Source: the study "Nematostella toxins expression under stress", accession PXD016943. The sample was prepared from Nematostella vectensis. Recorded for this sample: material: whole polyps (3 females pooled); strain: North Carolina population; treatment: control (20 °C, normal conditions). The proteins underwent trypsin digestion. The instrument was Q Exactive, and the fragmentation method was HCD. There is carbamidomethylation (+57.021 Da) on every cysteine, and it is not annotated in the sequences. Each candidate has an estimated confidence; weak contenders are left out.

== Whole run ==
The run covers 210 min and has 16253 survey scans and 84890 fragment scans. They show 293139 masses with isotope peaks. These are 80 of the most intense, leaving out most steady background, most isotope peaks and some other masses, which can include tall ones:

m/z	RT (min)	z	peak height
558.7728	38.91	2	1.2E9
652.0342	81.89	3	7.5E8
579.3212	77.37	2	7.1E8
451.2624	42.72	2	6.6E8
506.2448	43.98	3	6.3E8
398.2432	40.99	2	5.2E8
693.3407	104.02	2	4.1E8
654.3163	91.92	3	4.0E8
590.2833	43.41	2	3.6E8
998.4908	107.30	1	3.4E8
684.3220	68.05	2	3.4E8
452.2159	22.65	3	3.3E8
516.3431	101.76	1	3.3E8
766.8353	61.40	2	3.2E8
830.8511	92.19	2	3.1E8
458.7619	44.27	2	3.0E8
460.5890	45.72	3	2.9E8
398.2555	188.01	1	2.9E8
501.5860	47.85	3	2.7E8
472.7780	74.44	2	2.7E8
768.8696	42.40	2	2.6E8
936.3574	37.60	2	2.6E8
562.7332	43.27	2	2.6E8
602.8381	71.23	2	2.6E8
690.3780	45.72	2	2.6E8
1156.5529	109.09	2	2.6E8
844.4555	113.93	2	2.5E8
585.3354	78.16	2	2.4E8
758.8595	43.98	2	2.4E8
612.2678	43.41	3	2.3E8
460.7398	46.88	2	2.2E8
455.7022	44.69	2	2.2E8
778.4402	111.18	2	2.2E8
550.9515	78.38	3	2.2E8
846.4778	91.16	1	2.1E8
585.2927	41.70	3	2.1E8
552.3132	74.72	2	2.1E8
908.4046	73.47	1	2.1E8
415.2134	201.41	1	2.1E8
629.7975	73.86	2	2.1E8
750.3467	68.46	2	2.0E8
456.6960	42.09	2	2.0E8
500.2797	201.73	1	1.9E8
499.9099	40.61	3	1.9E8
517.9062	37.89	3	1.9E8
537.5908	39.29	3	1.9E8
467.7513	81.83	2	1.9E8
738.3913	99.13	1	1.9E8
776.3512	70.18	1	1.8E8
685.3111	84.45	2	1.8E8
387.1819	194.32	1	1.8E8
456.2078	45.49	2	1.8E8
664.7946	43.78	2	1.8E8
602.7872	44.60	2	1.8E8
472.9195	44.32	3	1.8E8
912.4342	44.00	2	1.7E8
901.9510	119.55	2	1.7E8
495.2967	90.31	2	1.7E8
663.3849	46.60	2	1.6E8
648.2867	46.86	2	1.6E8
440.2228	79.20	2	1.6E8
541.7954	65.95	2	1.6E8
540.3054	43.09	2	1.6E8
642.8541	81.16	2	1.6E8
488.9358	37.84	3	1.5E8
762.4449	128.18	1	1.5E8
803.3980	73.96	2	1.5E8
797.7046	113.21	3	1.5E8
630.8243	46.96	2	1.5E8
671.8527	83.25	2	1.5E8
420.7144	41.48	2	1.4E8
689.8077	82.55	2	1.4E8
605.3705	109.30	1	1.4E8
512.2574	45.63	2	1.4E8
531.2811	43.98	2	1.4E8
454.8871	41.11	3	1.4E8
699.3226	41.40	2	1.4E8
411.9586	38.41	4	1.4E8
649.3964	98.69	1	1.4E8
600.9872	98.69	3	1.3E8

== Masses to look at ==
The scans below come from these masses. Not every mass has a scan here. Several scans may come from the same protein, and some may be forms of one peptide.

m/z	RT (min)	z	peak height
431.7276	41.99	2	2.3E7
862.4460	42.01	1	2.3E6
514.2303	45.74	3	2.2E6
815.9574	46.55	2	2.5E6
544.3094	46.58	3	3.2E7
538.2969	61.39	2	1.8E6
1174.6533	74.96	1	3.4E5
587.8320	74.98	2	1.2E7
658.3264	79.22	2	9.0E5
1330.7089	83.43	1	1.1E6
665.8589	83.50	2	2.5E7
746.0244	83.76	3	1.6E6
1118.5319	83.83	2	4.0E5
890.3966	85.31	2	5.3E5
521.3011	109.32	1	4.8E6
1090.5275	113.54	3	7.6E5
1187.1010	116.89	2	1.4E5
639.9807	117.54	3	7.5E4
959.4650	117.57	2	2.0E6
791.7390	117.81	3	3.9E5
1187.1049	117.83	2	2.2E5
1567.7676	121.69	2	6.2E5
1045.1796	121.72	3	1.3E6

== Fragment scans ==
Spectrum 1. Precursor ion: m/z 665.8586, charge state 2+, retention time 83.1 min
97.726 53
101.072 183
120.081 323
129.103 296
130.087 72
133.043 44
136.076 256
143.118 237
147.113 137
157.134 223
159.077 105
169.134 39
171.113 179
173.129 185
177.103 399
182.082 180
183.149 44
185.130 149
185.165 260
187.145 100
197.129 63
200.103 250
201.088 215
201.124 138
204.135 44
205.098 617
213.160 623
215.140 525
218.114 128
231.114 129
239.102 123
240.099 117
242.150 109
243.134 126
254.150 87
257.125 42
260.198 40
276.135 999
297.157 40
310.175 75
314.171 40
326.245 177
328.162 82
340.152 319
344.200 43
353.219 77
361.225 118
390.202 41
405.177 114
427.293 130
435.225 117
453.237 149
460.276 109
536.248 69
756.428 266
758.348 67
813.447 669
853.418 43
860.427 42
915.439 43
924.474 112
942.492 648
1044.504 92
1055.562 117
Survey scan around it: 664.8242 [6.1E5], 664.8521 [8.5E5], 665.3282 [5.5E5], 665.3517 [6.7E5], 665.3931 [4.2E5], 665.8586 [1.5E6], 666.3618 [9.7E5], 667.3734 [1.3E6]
Candidate: GFAIEGPAQAEIK
Confidence: confident
Source protein: Calponin-homology (CH) domain-containing protein (NEMVEDRAFT_v1g239614, A7RNL3)
Ion assignments:
97.726 53 ?
101.072 183 imm(Q)
120.081 323 imm(F)
129.103 296 y1-H2O
130.087 72 y1-NH3
133.043 44 ?
136.076 256 ?
143.118 237 ?
147.113 137 y1
157.134 223 ?
159.077 105 ?
169.134 39 ?
171.113 179 ?
173.129 185 ?
177.103 399 a2
182.082 180 ?
183.149 44 ?
185.130 149 ?
185.165 260 ?
187.145 100 ?
197.129 63 ?
200.103 250 ?
201.088 215 ?
201.124 138 ?
204.135 44 ?
205.098 617 b2
213.160 623 ?
215.140 525 ?
218.114 128 ?
231.114 129 ?
239.102 123 ?
240.099 117 ?
242.150 109 ?
243.134 126 ?
254.150 87 ?
257.125 42 ?
260.198 40 y2
276.135 999 b3
297.157 40 int(PAQ)
310.175 75 ?
314.171 40 int(AIE)
326.245 177 ?
328.162 82 ?
340.152 319 ?
344.200 43 ?
353.219 77 ?
361.225 118 ?
390.202 41 ?
405.177 114 ?
427.293 130 ?
435.225 117 ?
453.237 149 ?
460.276 109 y4
536.248 69 ?
756.428 266 y7
758.348 67 ?
813.447 669 y8
853.418 43 b9-H2O
860.427 42 ?
915.439 43 ?
924.474 112 ?
942.492 648 y9
1044.504 92 ?
1055.562 117 ?

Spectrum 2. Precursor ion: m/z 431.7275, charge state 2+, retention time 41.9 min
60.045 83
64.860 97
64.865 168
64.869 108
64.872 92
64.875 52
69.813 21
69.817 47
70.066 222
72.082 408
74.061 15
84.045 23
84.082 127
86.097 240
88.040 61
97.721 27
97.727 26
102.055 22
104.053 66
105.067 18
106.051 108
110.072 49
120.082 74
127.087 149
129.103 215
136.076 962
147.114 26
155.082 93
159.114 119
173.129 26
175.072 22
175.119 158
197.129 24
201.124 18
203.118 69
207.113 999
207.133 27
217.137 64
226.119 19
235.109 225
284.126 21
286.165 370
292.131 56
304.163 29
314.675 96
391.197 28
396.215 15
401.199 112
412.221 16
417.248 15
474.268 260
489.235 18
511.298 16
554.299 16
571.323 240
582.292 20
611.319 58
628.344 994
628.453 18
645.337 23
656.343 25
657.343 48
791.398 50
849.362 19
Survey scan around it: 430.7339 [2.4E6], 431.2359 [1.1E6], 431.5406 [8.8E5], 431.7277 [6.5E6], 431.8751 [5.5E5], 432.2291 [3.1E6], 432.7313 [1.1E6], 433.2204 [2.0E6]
Candidate: AYGPGLER
Confidence: confident
Source protein: Calponin-homology (CH) domain-containing protein (NEMVEDRAFT_v1g239614, A7RNL3)
Ion assignments:
60.045 83 ?
64.860 97 ?
64.865 168 ?
64.869 108 ?
64.872 92 ?
64.875 52 ?
69.813 21 ?
69.817 47 ?
70.066 222 imm(P)
72.082 408 ?
74.061 15 ?
84.045 23 imm(E-H2O)
84.082 127 ?
86.097 240 imm(L/I)
88.040 61 ?
97.721 27 ?
97.727 26 ?
102.055 22 imm(E)
104.053 66 ?
105.067 18 ?
106.051 108 ?
110.072 49 ?
120.082 74 ?
127.087 149 int(GP-CO)
129.103 215 ?
136.076 962 imm(Y)
147.114 26 ?
155.082 93 int(GP)
159.114 119 ?
173.129 26 ?
175.072 22 ?
175.119 158 y1
197.129 24 ?
201.124 18 ?
203.118 69 ?
207.113 999 a2
207.133 27 ?
217.137 64 ?
226.119 19 ?
235.109 225 b2
284.126 21 ?
286.165 370 y5(2+)
292.131 56 b3
304.163 29 y2
314.675 96 y6(2+)
391.197 28 ?
396.215 15 ?
401.199 112 ?
412.221 16 ?
417.248 15 y3
474.268 260 y4
489.235 18 ?
511.298 16 ?
554.299 16 y5-NH3
571.323 240 y5
582.292 20 ?
611.319 58 y6-NH3
628.344 994 y6
628.453 18 ?
645.337 23 ?
656.343 25 ?
657.343 48 ?
791.398 50 ?
849.362 19 ?

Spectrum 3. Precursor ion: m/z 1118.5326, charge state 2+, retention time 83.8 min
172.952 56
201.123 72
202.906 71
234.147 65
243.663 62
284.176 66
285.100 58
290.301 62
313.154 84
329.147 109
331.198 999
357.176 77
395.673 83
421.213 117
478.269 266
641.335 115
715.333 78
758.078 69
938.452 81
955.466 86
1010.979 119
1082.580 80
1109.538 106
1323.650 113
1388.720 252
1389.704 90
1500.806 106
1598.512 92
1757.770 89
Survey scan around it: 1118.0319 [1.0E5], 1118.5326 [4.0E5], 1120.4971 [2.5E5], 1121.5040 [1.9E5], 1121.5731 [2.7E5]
Candidate: VDIKNNNDGTYSCIYFPSK picked at isotope +1
Confidence: fairly confident
Source protein: Calponin-homology (CH) domain-containing protein (NEMVEDRAFT_v1g239614, A7RNL3)
Ion assignments:
172.952 56 ?
201.123 72 ?
202.906 71 ?
234.147 65 y2
243.663 62 ?
284.176 66 ?
285.100 58 ?
290.301 62 ?
313.154 84 ?
329.147 109 ?
331.198 999 y3
357.176 77 ?
395.673 83 ?
421.213 117 ?
478.269 266 y4
641.335 115 y5
715.333 78 ?
758.078 69 ?
938.452 81 ?
955.466 86 ?
1010.979 119 y17(2+)
1082.580 80 ?
1109.538 106 ?
1323.650 113 ?
1388.720 252 ?
1389.704 90 ?
1500.806 106 ?
1598.512 92 ?
1757.770 89 b15

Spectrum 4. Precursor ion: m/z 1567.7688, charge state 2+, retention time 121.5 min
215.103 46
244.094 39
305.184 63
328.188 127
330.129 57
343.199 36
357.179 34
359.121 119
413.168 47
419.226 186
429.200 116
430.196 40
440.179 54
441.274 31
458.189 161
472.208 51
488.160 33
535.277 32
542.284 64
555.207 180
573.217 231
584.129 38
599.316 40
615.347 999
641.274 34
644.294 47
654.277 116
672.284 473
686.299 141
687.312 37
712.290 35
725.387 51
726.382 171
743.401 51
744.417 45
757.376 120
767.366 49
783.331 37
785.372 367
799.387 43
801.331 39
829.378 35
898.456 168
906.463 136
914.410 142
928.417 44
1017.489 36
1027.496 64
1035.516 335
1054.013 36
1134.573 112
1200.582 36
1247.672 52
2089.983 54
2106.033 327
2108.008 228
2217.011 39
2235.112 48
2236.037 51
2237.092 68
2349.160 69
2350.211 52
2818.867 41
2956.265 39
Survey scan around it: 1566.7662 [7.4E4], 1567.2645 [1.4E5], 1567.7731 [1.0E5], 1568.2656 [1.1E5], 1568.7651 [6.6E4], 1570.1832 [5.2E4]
Candidate: GGEDVDVIIEPQDN[Deamidated]QEFLVEYQPVNTGK picked at isotope +1
Confidence: tentative
Also possible: GGEDVDVIIEPQDNQEFLVEYQPVNTGK picked at isotope +2 (doubtful); GGEDVDVIIEPQDNQ[Deamidated]EFLVEYQPVNTGK picked at isotope +1 (doubtful); GGEDVDVIIEPQ[Deamidated]DNQEFLVEYQPVNTGK picked at isotope +1 (doubtful)
Deamidation and a 13C precursor both add about 1 Da.
Source protein: Calponin-homology (CH) domain-containing protein (NEMVEDRAFT_v1g239614, A7RNL3)
Ion assignments, taking the likeliest candidate:
215.103 46 int(DV)
244.094 39 b3
305.184 63 y3
328.188 127 int(DVI)
330.129 57 int(DVD)
343.199 36 ?
357.179 34 ?
359.121 119 b4
413.168 47 ?
419.226 186 y4
429.200 116 int(DVDV)
430.196 40 a5
440.179 54 b5-H2O
441.274 31 int(DVII)
458.189 161 b5
472.208 51 ?
488.160 33 int(DN[Deamidated]QE)
535.277 32 ?
542.284 64 ?
555.207 180 b6-H2O
573.217 231 b6
584.129 38 ?
599.316 40 ?
615.347 999 y6
641.274 34 ?
644.294 47 a7
654.277 116 b7-H2O
672.284 473 b7
686.299 141 ?
687.312 37 ?
712.290 35 ?
725.387 51 y7-H2O
726.382 171 y7-NH3
743.401 51 y7
744.417 45 ?
757.376 120 a8
767.366 49 b8-H2O
783.331 37 ?
785.372 367 b8
799.387 43 ?
801.331 39 ?
829.378 35 ?
898.456 168 b9
906.463 136 y8
914.410 142 ?
928.417 44 ?
1017.489 36 y9-H2O
1027.496 64 b10
1035.516 335 y9
1054.013 36 y18(2+)
1134.573 112 y10
1200.582 36 ?
1247.672 52 y11
2089.983 54 y18-NH3
2106.033 327 ?
2108.008 228 ?
2217.011 39 ?
2235.112 48 ?
2236.037 51 y19
2237.092 68 ?
2349.160 69 y20
2350.211 52 ?
2818.867 41 ?
2956.265 39 ?

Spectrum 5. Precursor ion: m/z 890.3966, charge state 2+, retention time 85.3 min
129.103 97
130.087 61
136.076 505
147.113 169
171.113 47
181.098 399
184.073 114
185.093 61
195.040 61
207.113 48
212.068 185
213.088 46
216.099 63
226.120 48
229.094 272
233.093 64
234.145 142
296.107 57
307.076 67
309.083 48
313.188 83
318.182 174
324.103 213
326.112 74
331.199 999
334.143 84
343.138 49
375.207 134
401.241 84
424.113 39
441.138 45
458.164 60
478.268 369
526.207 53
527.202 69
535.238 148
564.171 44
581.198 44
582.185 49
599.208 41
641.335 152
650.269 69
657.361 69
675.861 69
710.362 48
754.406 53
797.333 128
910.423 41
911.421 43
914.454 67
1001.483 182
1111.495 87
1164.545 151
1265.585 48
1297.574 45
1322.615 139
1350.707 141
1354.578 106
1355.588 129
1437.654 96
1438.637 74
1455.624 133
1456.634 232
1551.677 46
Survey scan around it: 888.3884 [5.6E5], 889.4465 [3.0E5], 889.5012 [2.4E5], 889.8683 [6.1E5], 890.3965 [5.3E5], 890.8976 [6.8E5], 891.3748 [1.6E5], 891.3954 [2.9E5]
Candidate: NNNDGTYSCIYFPSK
Confidence: confident
Source protein: Calponin-homology (CH) domain-containing protein (NEMVEDRAFT_v1g239614, A7RNL3)
Ion assignments:
129.103 97 y1-H2O
130.087 61 y1-NH3
136.076 505 imm(Y)
147.113 169 y1
171.113 47 ?
181.098 399 ?
184.073 114 ?
185.093 61 int(PS)
195.040 61 ?
207.113 48 ?
212.068 185 b2-NH3
213.088 46 ?
216.099 63 ?
226.120 48 ?
229.094 272 b2
233.093 64 ?
234.145 142 y2
296.107 57 ?
307.076 67 ?
309.083 48 ?
313.188 83 y3-H2O
318.182 174 ?
324.103 213 ?
326.112 74 b3-NH3
331.199 999 y3
334.143 84 ?
343.138 49 b3
375.207 134 ?
401.241 84 ?
424.113 39 ?
441.138 45 b4-NH3
458.164 60 b4
478.268 369 y4
526.207 53 ?
527.202 69 ?
535.238 148 ?
564.171 44 ?
581.198 44 ?
582.185 49 ?
599.208 41 b6-NH3
641.335 152 y5
650.269 69 ?
657.361 69 ?
675.861 69 ?
710.362 48 ?
754.406 53 y6
797.333 128 ?
910.423 41 ?
911.421 43 ?
914.454 67 y7
1001.483 182 y8
1111.495 87 ?
1164.545 151 y9
1265.585 48 y10
1297.574 45 ?
1322.615 139 y11
1350.707 141 ?
1354.578 106 ?
1355.588 129 ?
1437.654 96 y12
1438.637 74 ?
1455.624 133 ?
1456.634 232 ?
1551.677 46 y13

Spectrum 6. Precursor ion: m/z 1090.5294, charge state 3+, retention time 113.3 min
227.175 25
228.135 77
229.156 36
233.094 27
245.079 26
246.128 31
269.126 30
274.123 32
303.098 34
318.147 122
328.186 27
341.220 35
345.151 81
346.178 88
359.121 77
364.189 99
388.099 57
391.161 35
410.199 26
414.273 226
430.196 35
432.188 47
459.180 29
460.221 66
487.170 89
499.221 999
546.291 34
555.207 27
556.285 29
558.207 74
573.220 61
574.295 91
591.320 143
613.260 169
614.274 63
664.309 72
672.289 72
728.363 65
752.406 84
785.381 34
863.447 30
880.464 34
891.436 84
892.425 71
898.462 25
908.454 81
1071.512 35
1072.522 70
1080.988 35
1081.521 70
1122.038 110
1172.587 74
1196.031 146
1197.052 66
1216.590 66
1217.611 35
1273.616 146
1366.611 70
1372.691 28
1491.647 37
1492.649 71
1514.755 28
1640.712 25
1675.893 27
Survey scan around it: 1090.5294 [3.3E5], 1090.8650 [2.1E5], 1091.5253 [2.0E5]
Candidate: GGEDVDVIIEPQDNQEFLVEYQPVNTGKH
Confidence: fairly confident
Source protein: Calponin-homology (CH) domain-containing protein (NEMVEDRAFT_v1g239614, A7RNL3)
Ion assignments:
227.175 25 ?
228.135 77 ?
229.156 36 ?
233.094 27 ?
245.079 26 ?
246.128 31 ?
269.126 30 ?
274.123 32 ?
303.098 34 ?
318.147 122 ?
328.186 27 y6(2+)
341.220 35 ?
345.151 81 ?
346.178 88 ?
359.121 77 b4
364.189 99 ?
388.099 57 ?
391.161 35 ?
410.199 26 ?
414.273 226 ?
430.196 35 ?
432.188 47 ?
459.180 29 ?
460.221 66 ?
487.170 89 ?
499.221 999 ?
546.291 34 ?
555.207 27 b6-H2O
556.285 29 y5
558.207 74 ?
573.220 61 b6
574.295 91 ?
591.320 143 ?
613.260 169 ?
614.274 63 ?
664.309 72 ?
672.289 72 b7
728.363 65 ?
752.406 84 y7
785.381 34 b8
863.447 30 y8-NH3
880.464 34 y8
891.436 84 ?
892.425 71 ?
898.462 25 b9
908.454 81 ?
1071.512 35 ?
1072.522 70 ?
1080.988 35 ?
1081.521 70 ?
1122.038 110 y19(2+)
1172.587 74 y10
1196.031 146 ?
1197.052 66 ?
1216.590 66 ?
1217.611 35 ?
1273.616 146 ?
1366.611 70 ?
1372.691 28 ?
1491.647 37 ?
1492.649 71 ?
1514.755 28 y13-NH3
1640.712 25 ?
1675.893 27 ?

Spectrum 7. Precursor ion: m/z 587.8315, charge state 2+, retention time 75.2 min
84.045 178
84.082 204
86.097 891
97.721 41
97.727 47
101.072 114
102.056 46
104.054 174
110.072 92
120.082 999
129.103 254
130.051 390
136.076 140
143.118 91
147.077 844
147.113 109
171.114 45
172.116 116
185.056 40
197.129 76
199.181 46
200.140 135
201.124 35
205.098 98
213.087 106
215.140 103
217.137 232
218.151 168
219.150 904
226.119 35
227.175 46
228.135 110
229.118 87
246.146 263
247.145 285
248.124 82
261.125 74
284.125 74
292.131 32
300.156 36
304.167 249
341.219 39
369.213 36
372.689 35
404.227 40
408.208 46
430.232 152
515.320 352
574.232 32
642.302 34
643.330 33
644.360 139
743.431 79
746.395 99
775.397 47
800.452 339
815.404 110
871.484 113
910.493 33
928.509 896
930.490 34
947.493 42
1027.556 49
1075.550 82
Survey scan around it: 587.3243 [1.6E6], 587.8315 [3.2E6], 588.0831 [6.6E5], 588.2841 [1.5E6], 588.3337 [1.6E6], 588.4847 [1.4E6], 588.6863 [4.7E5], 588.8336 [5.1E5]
Candidate: VFGAGVEPTGLK
Confidence: confident
Source protein: Calponin-homology (CH) domain-containing protein (NEMVEDRAFT_v1g239614, A7RNL3)
Ion assignments:
84.045 178 imm(E-H2O)
84.082 204 imm(K-NH3)
86.097 891 imm(L/I)
97.721 41 ?
97.727 47 ?
101.072 114 ?
102.056 46 imm(E)
104.054 174 ?
110.072 92 ?
120.082 999 imm(F)
129.103 254 y1-H2O
130.051 390 ?
136.076 140 ?
143.118 91 int(GL-CO)
147.077 844 ?
147.113 109 y1
171.114 45 int(GL)
172.116 116 ?
185.056 40 ?
197.129 76 ?
199.181 46 ?
200.140 135 ?
201.124 35 int(VE-CO)
205.098 98 int(FG)
213.087 106 ?
215.140 103 ?
217.137 232 ?
218.151 168 ?
219.150 904 a2
226.119 35 ?
227.175 46 ?
228.135 110 int(AGV)
229.118 87 int(VE)
246.146 263 ?
247.145 285 b2
248.124 82 ?
261.125 74 ?
284.125 74 ?
292.131 32 ?
300.156 36 ?
304.167 249 b3
341.219 39 ?
369.213 36 int(PTGL)
372.689 35 ?
404.227 40 ?
408.208 46 ?
430.232 152 ?
515.320 352 y5
574.232 32 ?
642.302 34 ?
643.330 33 ?
644.360 139 y6
743.431 79 y7
746.395 99 ?
775.397 47 ?
800.452 339 y8
815.404 110 ?
871.484 113 y9
910.493 33 y10-H2O
928.509 896 y10
930.490 34 ?
947.493 42 ?
1027.556 49 ?
1075.550 82 ?

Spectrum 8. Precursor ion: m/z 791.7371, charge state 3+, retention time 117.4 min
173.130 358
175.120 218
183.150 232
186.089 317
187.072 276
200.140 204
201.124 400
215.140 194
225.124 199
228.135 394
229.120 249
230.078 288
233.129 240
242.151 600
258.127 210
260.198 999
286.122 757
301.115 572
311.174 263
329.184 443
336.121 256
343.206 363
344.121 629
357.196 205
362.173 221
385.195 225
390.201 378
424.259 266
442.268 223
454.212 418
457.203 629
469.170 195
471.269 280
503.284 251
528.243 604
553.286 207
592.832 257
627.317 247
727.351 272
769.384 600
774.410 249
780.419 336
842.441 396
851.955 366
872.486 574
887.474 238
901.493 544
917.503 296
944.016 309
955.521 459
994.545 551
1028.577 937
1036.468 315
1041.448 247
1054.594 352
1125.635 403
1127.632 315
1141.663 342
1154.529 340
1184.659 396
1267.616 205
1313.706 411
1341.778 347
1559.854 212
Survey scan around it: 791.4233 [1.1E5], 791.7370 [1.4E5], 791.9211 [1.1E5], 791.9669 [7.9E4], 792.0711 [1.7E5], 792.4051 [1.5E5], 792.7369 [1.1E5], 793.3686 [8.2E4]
Candidate: GAGDGELDVFVEGPLGEEKVDIK
Confidence: fairly confident
Source protein: Calponin-homology (CH) domain-containing protein (NEMVEDRAFT_v1g239614, A7RNL3)
Ion assignments:
173.130 358 ?
175.120 218 ?
183.150 232 ?
186.089 317 b3
187.072 276 ?
200.140 204 ?
201.124 400 ?
215.140 194 ?
225.124 199 ?
228.135 394 ?
229.120 249 ?
230.078 288 int(GDG)
233.129 240 ?
242.151 600 ?
258.127 210 ?
260.198 999 y2
286.122 757 ?
301.115 572 b4
311.174 263 ?
329.184 443 ?
336.121 256 ?
343.206 363 ?
344.121 629 ?
357.196 205 ?
362.173 221 int(DVF)
385.195 225 ?
390.201 378 ?
424.259 266 ?
442.268 223 ?
454.212 418 ?
457.203 629 ?
469.170 195 b6-H2O
471.269 280 ?
503.284 251 ?
528.243 604 ?
553.286 207 ?
592.832 257 y11(2+)
627.317 247 ?
727.351 272 ?
769.384 600 ?
774.410 249 ?
780.419 336 y14(2+)
842.441 396 ?
851.955 366 ?
872.486 574 ?
887.474 238 y16(2+)
901.493 544 ?
917.503 296 y8
944.016 309 y17(2+)
955.521 459 ?
994.545 551 ?
1028.577 937 ?
1036.468 315 ?
1041.448 247 ?
1054.594 352 ?
1125.635 403 ?
1127.632 315 y10
1141.663 342 ?
1154.529 340 ?
1184.659 396 y11
1267.616 205 ?
1313.706 411 y12
1341.778 347 ?
1559.854 212 y14

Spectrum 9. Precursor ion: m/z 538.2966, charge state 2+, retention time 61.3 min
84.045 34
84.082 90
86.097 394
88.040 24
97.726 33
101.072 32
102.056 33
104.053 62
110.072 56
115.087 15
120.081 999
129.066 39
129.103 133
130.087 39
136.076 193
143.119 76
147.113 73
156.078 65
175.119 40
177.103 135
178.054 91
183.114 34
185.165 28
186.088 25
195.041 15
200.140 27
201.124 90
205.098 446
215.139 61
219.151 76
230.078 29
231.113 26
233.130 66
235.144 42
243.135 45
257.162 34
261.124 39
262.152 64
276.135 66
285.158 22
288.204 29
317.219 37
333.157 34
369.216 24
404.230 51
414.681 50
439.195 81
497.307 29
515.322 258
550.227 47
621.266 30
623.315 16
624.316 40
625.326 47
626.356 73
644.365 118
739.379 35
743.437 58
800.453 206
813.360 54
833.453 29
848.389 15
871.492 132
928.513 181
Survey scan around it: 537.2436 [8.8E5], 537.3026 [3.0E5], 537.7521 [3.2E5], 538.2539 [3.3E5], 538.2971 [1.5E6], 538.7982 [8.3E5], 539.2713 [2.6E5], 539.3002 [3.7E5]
Relative to scan 7, this peptide measures about 99.07 Da lighter. The peaks in common include scan 7's y1, y5, y6, y7, y8, y9 and y10. Shifted by that mass: that scan's b3 to 205.098 (b2 here).
Candidate: FGAGVEPTGLK
Confidence: confident
Source protein: Calponin-homology (CH) domain-containing protein (NEMVEDRAFT_v1g239614, A7RNL3)
Ion assignments:
84.045 34 imm(E-H2O)
84.082 90 imm(K-NH3)
86.097 394 imm(L/I)
88.040 24 ?
97.726 33 ?
101.072 32 int(GA-CO)
102.056 33 imm(E)
104.053 62 ?
110.072 56 ?
115.087 15 ?
120.081 999 imm(F)
129.066 39 int(GA)
129.103 133 y1-H2O
130.087 39 y1-NH3
136.076 193 ?
143.119 76 ?
147.113 73 y1
156.078 65 ?
175.119 40 ?
177.103 135 a2
178.054 91 ?
183.114 34 ?
185.165 28 ?
186.088 25 int(GAG)
195.041 15 ?
200.140 27 ?
201.124 90 ?
205.098 446 b2
215.139 61 ?
219.151 76 ?
230.078 29 ?
231.113 26 ?
233.130 66 ?
235.144 42 ?
243.135 45 ?
257.162 34 ?
261.124 39 ?
262.152 64 ?
276.135 66 b3
285.158 22 int(GAGV)
288.204 29 ?
317.219 37 y3
333.157 34 b4
369.216 24 int(PTGL)
404.230 51 ?
414.681 50 ?
439.195 81 ?
497.307 29 y5-H2O
515.322 258 y5
550.227 47 ?
621.266 30 ?
623.315 16 ?
624.316 40 ?
625.326 47 ?
626.356 73 y6-H2O
644.365 118 y6
739.379 35 ?
743.437 58 y7
800.453 206 y8
813.360 54 ?
833.453 29 ?
848.389 15 ?
871.492 132 y9
928.513 181 y10

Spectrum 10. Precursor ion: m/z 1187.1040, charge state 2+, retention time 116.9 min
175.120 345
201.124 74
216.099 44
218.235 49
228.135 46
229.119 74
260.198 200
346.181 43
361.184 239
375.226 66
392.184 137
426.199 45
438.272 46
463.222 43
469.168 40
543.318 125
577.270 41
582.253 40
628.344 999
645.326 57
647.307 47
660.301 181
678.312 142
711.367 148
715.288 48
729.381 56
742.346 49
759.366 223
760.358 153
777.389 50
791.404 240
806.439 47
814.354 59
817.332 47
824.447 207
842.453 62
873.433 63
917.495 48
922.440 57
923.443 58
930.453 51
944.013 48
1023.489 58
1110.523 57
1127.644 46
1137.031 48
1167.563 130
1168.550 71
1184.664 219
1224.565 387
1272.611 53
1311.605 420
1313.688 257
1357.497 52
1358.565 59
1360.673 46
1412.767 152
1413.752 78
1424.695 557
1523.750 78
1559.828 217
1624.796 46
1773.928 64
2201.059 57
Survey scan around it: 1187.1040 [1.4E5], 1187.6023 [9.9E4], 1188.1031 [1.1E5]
The same neutral mass as scan 8, in a different charge state and at about the same time. The peaks in common include that scan's y2, y8, y10, y11, y12, y14 and y17(2+).
Candidate: GAGDGELDVFVEGPLGEEKVDIK
Confidence: confident
Source protein: Calponin-homology (CH) domain-containing protein (NEMVEDRAFT_v1g239614, A7RNL3)
Ion assignments:
175.120 345 ?
201.124 74 ?
216.099 44 ?
218.235 49 ?
228.135 46 ?
229.119 74 ?
260.198 200 y2
346.181 43 ?
361.184 239 ?
375.226 66 y3
392.184 137 ?
426.199 45 ?
438.272 46 ?
463.222 43 ?
469.168 40 b6-H2O
543.318 125 ?
577.270 41 ?
582.253 40 b7-H2O
628.344 999 ?
645.326 57 ?
647.307 47 ?
660.301 181 ?
678.312 142 ?
711.367 148 ?
715.288 48 b8
729.381 56 ?
742.346 49 ?
759.366 223 ?
760.358 153 ?
777.389 50 ?
791.404 240 ?
806.439 47 ?
814.354 59 b9
817.332 47 ?
824.447 207 ?
842.453 62 y7-H2O
873.433 63 ?
917.495 48 y8
922.440 57 ?
923.443 58 ?
930.453 51 ?
944.013 48 y17(2+)
1023.489 58 ?
1110.523 57 ?
1127.644 46 y10
1137.031 48 ?
1167.563 130 ?
1168.550 71 ?
1184.664 219 y11
1224.565 387 ?
1272.611 53 ?
1311.605 420 ?
1313.688 257 y12
1357.497 52 ?
1358.565 59 ?
1360.673 46 ?
1412.767 152 y13
1413.752 78 ?
1424.695 557 ?
1523.750 78 ?
1559.828 217 y14
1624.796 46 ?
1773.928 64 y16
2201.059 57 ?

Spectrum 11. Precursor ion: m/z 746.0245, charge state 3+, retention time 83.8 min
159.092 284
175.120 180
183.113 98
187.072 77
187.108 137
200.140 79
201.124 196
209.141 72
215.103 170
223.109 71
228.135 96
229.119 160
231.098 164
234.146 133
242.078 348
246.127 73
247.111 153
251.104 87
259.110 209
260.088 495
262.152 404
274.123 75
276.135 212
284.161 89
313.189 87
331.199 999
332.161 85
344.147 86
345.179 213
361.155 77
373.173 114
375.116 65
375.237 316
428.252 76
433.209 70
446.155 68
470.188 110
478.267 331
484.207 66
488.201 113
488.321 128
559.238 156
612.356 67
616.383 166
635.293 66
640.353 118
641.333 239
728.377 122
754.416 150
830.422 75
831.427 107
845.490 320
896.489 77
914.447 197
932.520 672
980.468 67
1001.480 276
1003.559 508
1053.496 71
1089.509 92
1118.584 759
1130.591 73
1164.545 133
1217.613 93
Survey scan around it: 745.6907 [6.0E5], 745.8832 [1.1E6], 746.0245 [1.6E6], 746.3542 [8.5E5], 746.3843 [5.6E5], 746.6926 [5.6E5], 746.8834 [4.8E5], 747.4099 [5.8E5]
Candidate: VDIKNNNDGTYSCIYFPSK picked at isotope +1
Confidence: confident
Source protein: Calponin-homology (CH) domain-containing protein (NEMVEDRAFT_v1g239614, A7RNL3)
Ion assignments:
159.092 284 ?
175.120 180 ?
183.113 98 ?
187.072 77 ?
187.108 137 a2
200.140 79 ?
201.124 196 ?
209.141 72 ?
215.103 170 b2
223.109 71 ?
228.135 96 ?
229.119 160 ?
231.098 164 ?
234.146 133 y2
242.078 348 ?
246.127 73 ?
247.111 153 ?
251.104 87 ?
259.110 209 ?
260.088 495 ?
262.152 404 ?
274.123 75 ?
276.135 212 ?
284.161 89 ?
313.189 87 y3-H2O
331.199 999 y3
332.161 85 int(FPS)
344.147 86 ?
345.179 213 ?
361.155 77 int(SCI)
373.173 114 ?
375.116 65 ?
375.237 316 ?
428.252 76 ?
433.209 70 ?
446.155 68 ?
470.188 110 ?
478.267 331 y4
484.207 66 ?
488.201 113 ?
488.321 128 ?
559.238 156 ?
612.356 67 ?
616.383 166 ?
635.293 66 ?
640.353 118 ?
641.333 239 y5
728.377 122 ?
754.416 150 y6
830.422 75 ?
831.427 107 ?
845.490 320 ?
896.489 77 ?
914.447 197 y7
932.520 672 ?
980.468 67 ?
1001.480 276 y8
1003.559 508 ?
1053.496 71 b10-H2O
1089.509 92 ?
1118.584 759 ?
1130.591 73 ?
1164.545 133 y9
1217.613 93 ?

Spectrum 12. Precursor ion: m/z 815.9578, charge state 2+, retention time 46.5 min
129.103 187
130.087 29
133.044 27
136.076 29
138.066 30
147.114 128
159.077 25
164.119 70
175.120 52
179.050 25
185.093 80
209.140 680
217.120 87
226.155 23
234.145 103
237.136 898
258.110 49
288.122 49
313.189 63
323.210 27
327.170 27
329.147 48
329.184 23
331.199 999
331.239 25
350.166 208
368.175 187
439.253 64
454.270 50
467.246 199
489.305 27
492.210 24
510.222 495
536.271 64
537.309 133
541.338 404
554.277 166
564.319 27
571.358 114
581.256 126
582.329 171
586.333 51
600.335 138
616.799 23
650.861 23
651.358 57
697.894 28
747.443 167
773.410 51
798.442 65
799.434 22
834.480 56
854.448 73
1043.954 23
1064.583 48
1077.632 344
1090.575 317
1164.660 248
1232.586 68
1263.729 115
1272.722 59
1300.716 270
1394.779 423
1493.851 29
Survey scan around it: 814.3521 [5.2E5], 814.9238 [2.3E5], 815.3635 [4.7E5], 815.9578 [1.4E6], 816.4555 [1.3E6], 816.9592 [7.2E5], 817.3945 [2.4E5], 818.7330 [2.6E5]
Candidate: HVMVSPPKVDPIPSK
Confidence: confident
Source protein: Calponin-homology (CH) domain-containing protein (NEMVEDRAFT_v1g239614, A7RNL3)
Ion assignments:
129.103 187 y1-H2O
130.087 29 y1-NH3
133.044 27 ?
136.076 29 ?
138.066 30 ?
147.114 128 y1
159.077 25 ?
164.119 70 ?
175.120 52 ?
179.050 25 ?
185.093 80 int(SP)
209.140 680 a2
217.120 87 y2-NH3
226.155 23 int(PK)
234.145 103 y2
237.136 898 b2
258.110 49 ?
288.122 49 ?
313.189 63 y3-H2O
323.210 27 int(PPK)
327.170 27 ?
329.147 48 ?
329.184 23 ?
331.199 999 y3
331.239 25 ?
350.166 208 b3-H2O
368.175 187 b3
439.253 64 a4
454.270 50 ?
467.246 199 b4
489.305 27 ?
492.210 24 ?
510.222 495 ?
536.271 64 b5-H2O
537.309 133 int(PPKVD)
541.338 404 y5
554.277 166 b5
564.319 27 ?
571.358 114 ?
581.256 126 ?
582.329 171 ?
586.333 51 ?
600.335 138 ?
616.799 23 ?
650.861 23 b12(2+)
651.358 57 ?
697.894 28 y13(2+)
747.443 167 ?
773.410 51 ?
798.442 65 ?
799.434 22 ?
834.480 56 ?
854.448 73 ?
1043.954 23 ?
1064.583 48 ?
1077.632 344 y10
1090.575 317 b10
1164.660 248 y11
1232.586 68 ?
1263.729 115 y12
1272.722 59 a12
1300.716 270 b12
1394.779 423 y13
1493.851 29 y14

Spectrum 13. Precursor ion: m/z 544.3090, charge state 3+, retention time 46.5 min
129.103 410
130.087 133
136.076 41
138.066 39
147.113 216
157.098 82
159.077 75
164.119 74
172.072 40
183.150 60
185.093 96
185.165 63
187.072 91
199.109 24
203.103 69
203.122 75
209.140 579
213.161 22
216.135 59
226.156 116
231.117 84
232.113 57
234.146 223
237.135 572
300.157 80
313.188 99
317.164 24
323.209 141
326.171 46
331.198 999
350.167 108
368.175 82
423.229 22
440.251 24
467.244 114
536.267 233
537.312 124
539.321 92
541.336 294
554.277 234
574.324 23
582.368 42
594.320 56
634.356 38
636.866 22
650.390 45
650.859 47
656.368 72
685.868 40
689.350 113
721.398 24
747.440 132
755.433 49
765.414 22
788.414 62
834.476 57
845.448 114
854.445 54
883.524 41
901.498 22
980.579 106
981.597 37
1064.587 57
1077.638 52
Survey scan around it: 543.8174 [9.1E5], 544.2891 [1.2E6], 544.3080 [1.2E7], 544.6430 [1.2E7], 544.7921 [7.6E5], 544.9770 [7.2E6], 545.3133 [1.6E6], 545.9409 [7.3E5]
The same neutral mass as scan 12, at another charge and at about the same time. The peaks in common include scan 12's b4, b5, b12(2+), y1, y2, y3, y5 and y10.
Candidate: HVMVSPPKVDPIPSK
Confidence: confident
Source protein: Calponin-homology (CH) domain-containing protein (NEMVEDRAFT_v1g239614, A7RNL3)
Ion assignments:
129.103 410 y1-H2O
130.087 133 y1-NH3
136.076 41 ?
138.066 39 ?
147.113 216 y1
157.098 82 y3-H2O(2+)
159.077 75 ?
164.119 74 ?
172.072 40 ?
183.150 60 ?
185.093 96 int(SP)
185.165 63 ?
187.072 91 ?
199.109 24 ?
203.103 69 ?
203.122 75 int(VM-CO)
209.140 579 a2
213.161 22 ?
216.135 59 y2-H2O
226.156 116 int(PK)
231.117 84 int(VM)
232.113 57 ?
234.146 223 y2
237.135 572 b2
300.157 80 ?
313.188 99 y3-H2O
317.164 24 b6-H2O(2+)
323.209 141 int(PPK)
326.171 46 b6(2+)
331.198 999 y3
350.167 108 b3-H2O
368.175 82 b3
423.229 22 int(DPIP)
440.251 24 int(PKVD)
467.244 114 b4
536.267 233 b5-H2O
537.312 124 ?
539.321 92 y10(2+)
541.336 294 y5
554.277 234 b5
574.324 23 y11-NH3(2+)
582.368 42 ?
594.320 56 b11(2+)
634.356 38 int(PPKVDP)
636.866 22 ?
650.390 45 int(PKVDPI)
650.859 47 b12(2+)
656.368 72 y6
685.868 40 ?
689.350 113 ?
721.398 24 ?
747.440 132 ?
755.433 49 y7
765.414 22 ?
788.414 62 ?
834.476 57 ?
845.448 114 ?
854.445 54 ?
883.524 41 y8
901.498 22 ?
980.579 106 y9
981.597 37 ?
1064.587 57 ?
1077.638 52 y10

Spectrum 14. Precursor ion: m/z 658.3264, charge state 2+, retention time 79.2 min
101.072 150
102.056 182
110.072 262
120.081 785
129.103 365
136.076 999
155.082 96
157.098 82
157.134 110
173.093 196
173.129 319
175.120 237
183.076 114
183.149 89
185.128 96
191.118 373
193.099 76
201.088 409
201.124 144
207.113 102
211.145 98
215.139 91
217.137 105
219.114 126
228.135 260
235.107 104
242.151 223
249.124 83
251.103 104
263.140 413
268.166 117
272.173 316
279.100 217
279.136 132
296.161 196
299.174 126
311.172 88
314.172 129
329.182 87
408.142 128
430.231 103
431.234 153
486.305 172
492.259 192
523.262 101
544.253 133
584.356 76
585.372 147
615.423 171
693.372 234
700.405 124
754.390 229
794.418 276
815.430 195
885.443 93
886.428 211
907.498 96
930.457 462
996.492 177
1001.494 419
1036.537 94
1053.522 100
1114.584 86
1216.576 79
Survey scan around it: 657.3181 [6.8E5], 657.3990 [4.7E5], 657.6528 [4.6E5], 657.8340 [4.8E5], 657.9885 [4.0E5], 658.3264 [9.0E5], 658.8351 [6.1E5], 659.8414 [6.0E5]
Candidate: VGYGGQPIHGSPF
Confidence: leaning
Source protein: Calponin-homology (CH) domain-containing protein (NEMVEDRAFT_v1g239614, A7RNL3), if the peptide is right
Ion assignments:
101.072 150 imm(Q)
102.056 182 ?
110.072 262 imm(H)
120.081 785 imm(F)
129.103 365 a2
136.076 999 imm(Y)
155.082 96 ?
157.098 82 b2
157.134 110 ?
173.093 196 ?
173.129 319 ?
175.120 237 ?
183.076 114 ?
183.149 89 ?
185.128 96 ?
191.118 373 ?
193.099 76 ?
201.088 409 ?
201.124 144 ?
207.113 102 ?
211.145 98 ?
215.139 91 ?
217.137 105 ?
219.114 126 ?
228.135 260 ?
235.107 104 ?
242.151 223 ?
249.124 83 ?
251.103 104 ?
263.140 413 y2
268.166 117 ?
272.173 316 ?
279.100 217 ?
279.136 132 ?
296.161 196 ?
299.174 126 ?
311.172 88 ?
314.172 129 ?
329.182 87 ?
408.142 128 ?
430.231 103 ?
431.234 153 ?
486.305 172 ?
492.259 192 int(PIHGS)
523.262 101 ?
544.253 133 y5
584.356 76 ?
585.372 147 ?
615.423 171 ?
693.372 234 ?
700.405 124 ?
754.390 229 y7
794.418 276 ?
815.430 195 ?
885.443 93 ?
886.428 211 ?
907.498 96 ?
930.457 462 ?
996.492 177 y10
1001.494 419 ?
1036.537 94 ?
1053.522 100 b11
1114.584 86 ?
1216.576 79 y12

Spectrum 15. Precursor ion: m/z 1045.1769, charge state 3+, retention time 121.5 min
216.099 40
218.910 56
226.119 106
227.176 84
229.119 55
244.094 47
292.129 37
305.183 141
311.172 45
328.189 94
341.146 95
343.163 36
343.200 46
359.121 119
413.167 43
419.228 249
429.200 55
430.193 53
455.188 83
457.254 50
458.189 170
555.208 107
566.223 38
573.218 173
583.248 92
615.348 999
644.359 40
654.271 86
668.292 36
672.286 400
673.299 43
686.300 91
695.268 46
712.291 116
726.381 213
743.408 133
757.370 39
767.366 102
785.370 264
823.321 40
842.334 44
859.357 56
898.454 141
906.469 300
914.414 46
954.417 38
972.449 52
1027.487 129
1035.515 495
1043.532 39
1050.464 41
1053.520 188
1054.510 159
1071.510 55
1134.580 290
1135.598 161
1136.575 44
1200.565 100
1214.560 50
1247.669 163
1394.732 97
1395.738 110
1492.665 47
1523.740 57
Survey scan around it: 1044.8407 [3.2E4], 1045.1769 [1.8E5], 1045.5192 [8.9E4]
Candidate: GGEDVDVIIEPQDNQEFLVEYQPVNTGK picked at isotope +1
Confidence: fairly confident
Source protein: Calponin-homology (CH) domain-containing protein (NEMVEDRAFT_v1g239614, A7RNL3)
Ion assignments:
216.099 40 a3
218.910 56 ?
226.119 106 int(PQ)
227.176 84 int(II)
229.119 55 int(VE)
244.094 47 b3
292.129 37 int(YQ)
305.183 141 y3
311.172 45 int(PVN)
328.189 94 int(DVI)
341.146 95 int(PQD)
343.163 36 ?
343.200 46 ?
359.121 119 b4
413.167 43 ?
419.228 249 y4
429.200 55 int(DVDV)
430.193 53 a5
455.188 83 int(PQDN)
457.254 50 ?
458.189 170 b5
555.208 107 b6-H2O
566.223 38 ?
573.218 173 b6
583.248 92 int(PQDNQ)
615.348 999 y6
644.359 40 ?
654.271 86 b7-H2O
668.292 36 ?
672.286 400 b7
673.299 43 ?
686.300 91 ?
695.268 46 ?
712.291 116 int(PQDNQE)
726.381 213 y7-NH3
743.408 133 y7
757.370 39 a8
767.366 102 b8-H2O
785.370 264 b8
823.321 40 ?
842.334 44 ?
859.357 56 ?
898.454 141 b9
906.469 300 y8
914.414 46 ?
954.417 38 ?
972.449 52 ?
1027.487 129 ?
1035.515 495 y9
1043.532 39 ?
1050.464 41 ?
1053.520 188 y18(2+)
1054.510 159 ?
1071.510 55 ?
1134.580 290 y10
1135.598 161 ?
1136.575 44 ?
1200.565 100 ?
1214.560 50 ?
1247.669 163 y11
1394.732 97 y12
1395.738 110 y12 13C
1492.665 47 ?
1523.740 57 ?

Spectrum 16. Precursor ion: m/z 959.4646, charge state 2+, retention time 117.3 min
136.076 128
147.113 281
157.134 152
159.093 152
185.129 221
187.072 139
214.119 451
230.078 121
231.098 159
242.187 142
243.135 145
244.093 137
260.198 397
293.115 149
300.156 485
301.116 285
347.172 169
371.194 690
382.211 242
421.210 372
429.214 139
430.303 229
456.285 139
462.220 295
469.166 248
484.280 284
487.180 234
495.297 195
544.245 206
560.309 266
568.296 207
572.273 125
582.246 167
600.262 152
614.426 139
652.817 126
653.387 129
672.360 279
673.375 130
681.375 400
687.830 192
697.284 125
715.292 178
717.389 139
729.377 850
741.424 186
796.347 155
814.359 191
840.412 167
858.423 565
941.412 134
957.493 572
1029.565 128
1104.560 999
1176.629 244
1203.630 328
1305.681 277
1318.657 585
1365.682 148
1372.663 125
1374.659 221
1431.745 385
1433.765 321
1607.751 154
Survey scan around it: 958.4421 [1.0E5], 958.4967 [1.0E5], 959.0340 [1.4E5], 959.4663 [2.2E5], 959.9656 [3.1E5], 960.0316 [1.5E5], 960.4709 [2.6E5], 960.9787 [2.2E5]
Against scan 8, this peptide measures about 455.27 Da lighter. The peaks in common include scan 8's b4. Moved by the same mass: scan 8's y8 to 462.220 (y4 here), y10 to 672.360 (y6 here), y11 to 729.377 (y7 here), y12 to 858.423 (y8 here), y14 to 1104.560 (y10 here).
Candidate: GAGDGELDVFVEGPLGEEK
Confidence: confident
Source protein: Calponin-homology (CH) domain-containing protein (NEMVEDRAFT_v1g239614, A7RNL3)
Ion assignments:
136.076 128 ?
147.113 281 y1
157.134 152 ?
159.093 152 ?
185.129 221 ?
187.072 139 int(GE)
214.119 451 ?
230.078 121 int(GDG)
231.098 159 ?
242.187 142 ?
243.135 145 int(EL)
244.093 137 int(AGD)
260.198 397 ?
293.115 149 ?
300.156 485 int(GEL)
301.116 285 b4
347.172 169 ?
371.194 690 ?
382.211 242 ?
421.210 372 ?
429.214 139 ?
430.303 229 ?
456.285 139 ?
462.220 295 y4
469.166 248 b6-H2O
484.280 284 ?
487.180 234 b6
495.297 195 ?
544.245 206 ?
560.309 266 ?
568.296 207 ?
572.273 125 a7
582.246 167 ?
600.262 152 b7
614.426 139 ?
652.817 126 ?
653.387 129 ?
672.360 279 y6
673.375 130 ?
681.375 400 ?
687.830 192 ?
697.284 125 b8-H2O
715.292 178 b8
717.389 139 ?
729.377 850 y7
741.424 186 ?
796.347 155 b9-H2O
814.359 191 b9
840.412 167 y8-H2O
858.423 565 y8
941.412 134 ?
957.493 572 y9
1029.565 128 ?
1104.560 999 y10
1176.629 244 ?
1203.630 328 y11
1305.681 277 ?
1318.657 585 y12
1365.682 148 ?
1372.663 125 ?
1374.659 221 ?
1431.745 385 y13
1433.765 321 ?
1607.751 154 ?

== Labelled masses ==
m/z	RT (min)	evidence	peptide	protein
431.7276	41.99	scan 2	AYGPGLER	Calponin-homology (CH) domain-containing protein (A7RNL3)
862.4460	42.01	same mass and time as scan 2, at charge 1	AYGPGLER	Calponin-homology (CH) domain-containing protein (A7RNL3)
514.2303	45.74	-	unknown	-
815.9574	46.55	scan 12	HVMVSPPKVDPIPSK	Calponin-homology (CH) domain-containing protein (A7RNL3)
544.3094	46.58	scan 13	HVMVSPPKVDPIPSK	Calponin-homology (CH) domain-containing protein (A7RNL3)
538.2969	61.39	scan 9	FGAGVEPTGLK	Calponin-homology (CH) domain-containing protein (A7RNL3)
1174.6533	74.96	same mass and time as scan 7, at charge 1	VFGAGVEPTGLK	Calponin-homology (CH) domain-containing protein (A7RNL3)
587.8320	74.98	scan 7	VFGAGVEPTGLK	Calponin-homology (CH) domain-containing protein (A7RNL3)
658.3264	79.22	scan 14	VGYGGQPIHGSPF (uncertain)	Calponin-homology (CH) domain-containing protein (A7RNL3), if the peptide is right
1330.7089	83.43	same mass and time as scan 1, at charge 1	GFAIEGPAQAEIK	Calponin-homology (CH) domain-containing protein (A7RNL3)
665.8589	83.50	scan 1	GFAIEGPAQAEIK	Calponin-homology (CH) domain-containing protein (A7RNL3)
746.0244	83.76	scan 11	VDIKNNNDGTYSCIYFPSK picked at isotope +1	Calponin-homology (CH) domain-containing protein (A7RNL3)
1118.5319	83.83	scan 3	VDIKNNNDGTYSCIYFPSK picked at isotope +1	Calponin-homology (CH) domain-containing protein (A7RNL3)
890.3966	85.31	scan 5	NNNDGTYSCIYFPSK	Calponin-homology (CH) domain-containing protein (A7RNL3)
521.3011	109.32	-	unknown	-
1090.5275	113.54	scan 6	GGEDVDVIIEPQDNQEFLVEYQPVNTGKH	Calponin-homology (CH) domain-containing protein (A7RNL3)
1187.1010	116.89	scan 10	GAGDGELDVFVEGPLGEEKVDIK	Calponin-homology (CH) domain-containing protein (A7RNL3)
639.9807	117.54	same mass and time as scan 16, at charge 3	GAGDGELDVFVEGPLGEEK	Calponin-homology (CH) domain-containing protein (A7RNL3)
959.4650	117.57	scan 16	GAGDGELDVFVEGPLGEEK	Calponin-homology (CH) domain-containing protein (A7RNL3)
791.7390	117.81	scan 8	GAGDGELDVFVEGPLGEEKVDIK	Calponin-homology (CH) domain-containing protein (A7RNL3)
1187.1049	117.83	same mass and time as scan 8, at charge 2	GAGDGELDVFVEGPLGEEKVDIK	Calponin-homology (CH) domain-containing protein (A7RNL3)
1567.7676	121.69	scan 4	GGEDVDVIIEPQDN[Deamidated]QEFLVEYQPVNTGK picked at isotope +1 (uncertain)	Calponin-homology (CH) domain-containing protein (A7RNL3)
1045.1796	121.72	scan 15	GGEDVDVIIEPQDNQEFLVEYQPVNTGK picked at isotope +1	Calponin-homology (CH) domain-containing protein (A7RNL3)

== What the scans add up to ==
- Scans 1, 2, 3, 4, 5, 6, 7, 8, 9, 10, 11, 12, 13, 15 and 16: 11 peptides of Calponin-homology (CH) domain-containing protein (NEMVEDRAFT_v1g239614, A7RNL3). These scans cover residues 852-880, 897-911, 914-925, 938-975, 1010-1017 and 1039-1051 of its 3367 residues. Scan 14 may belong here too.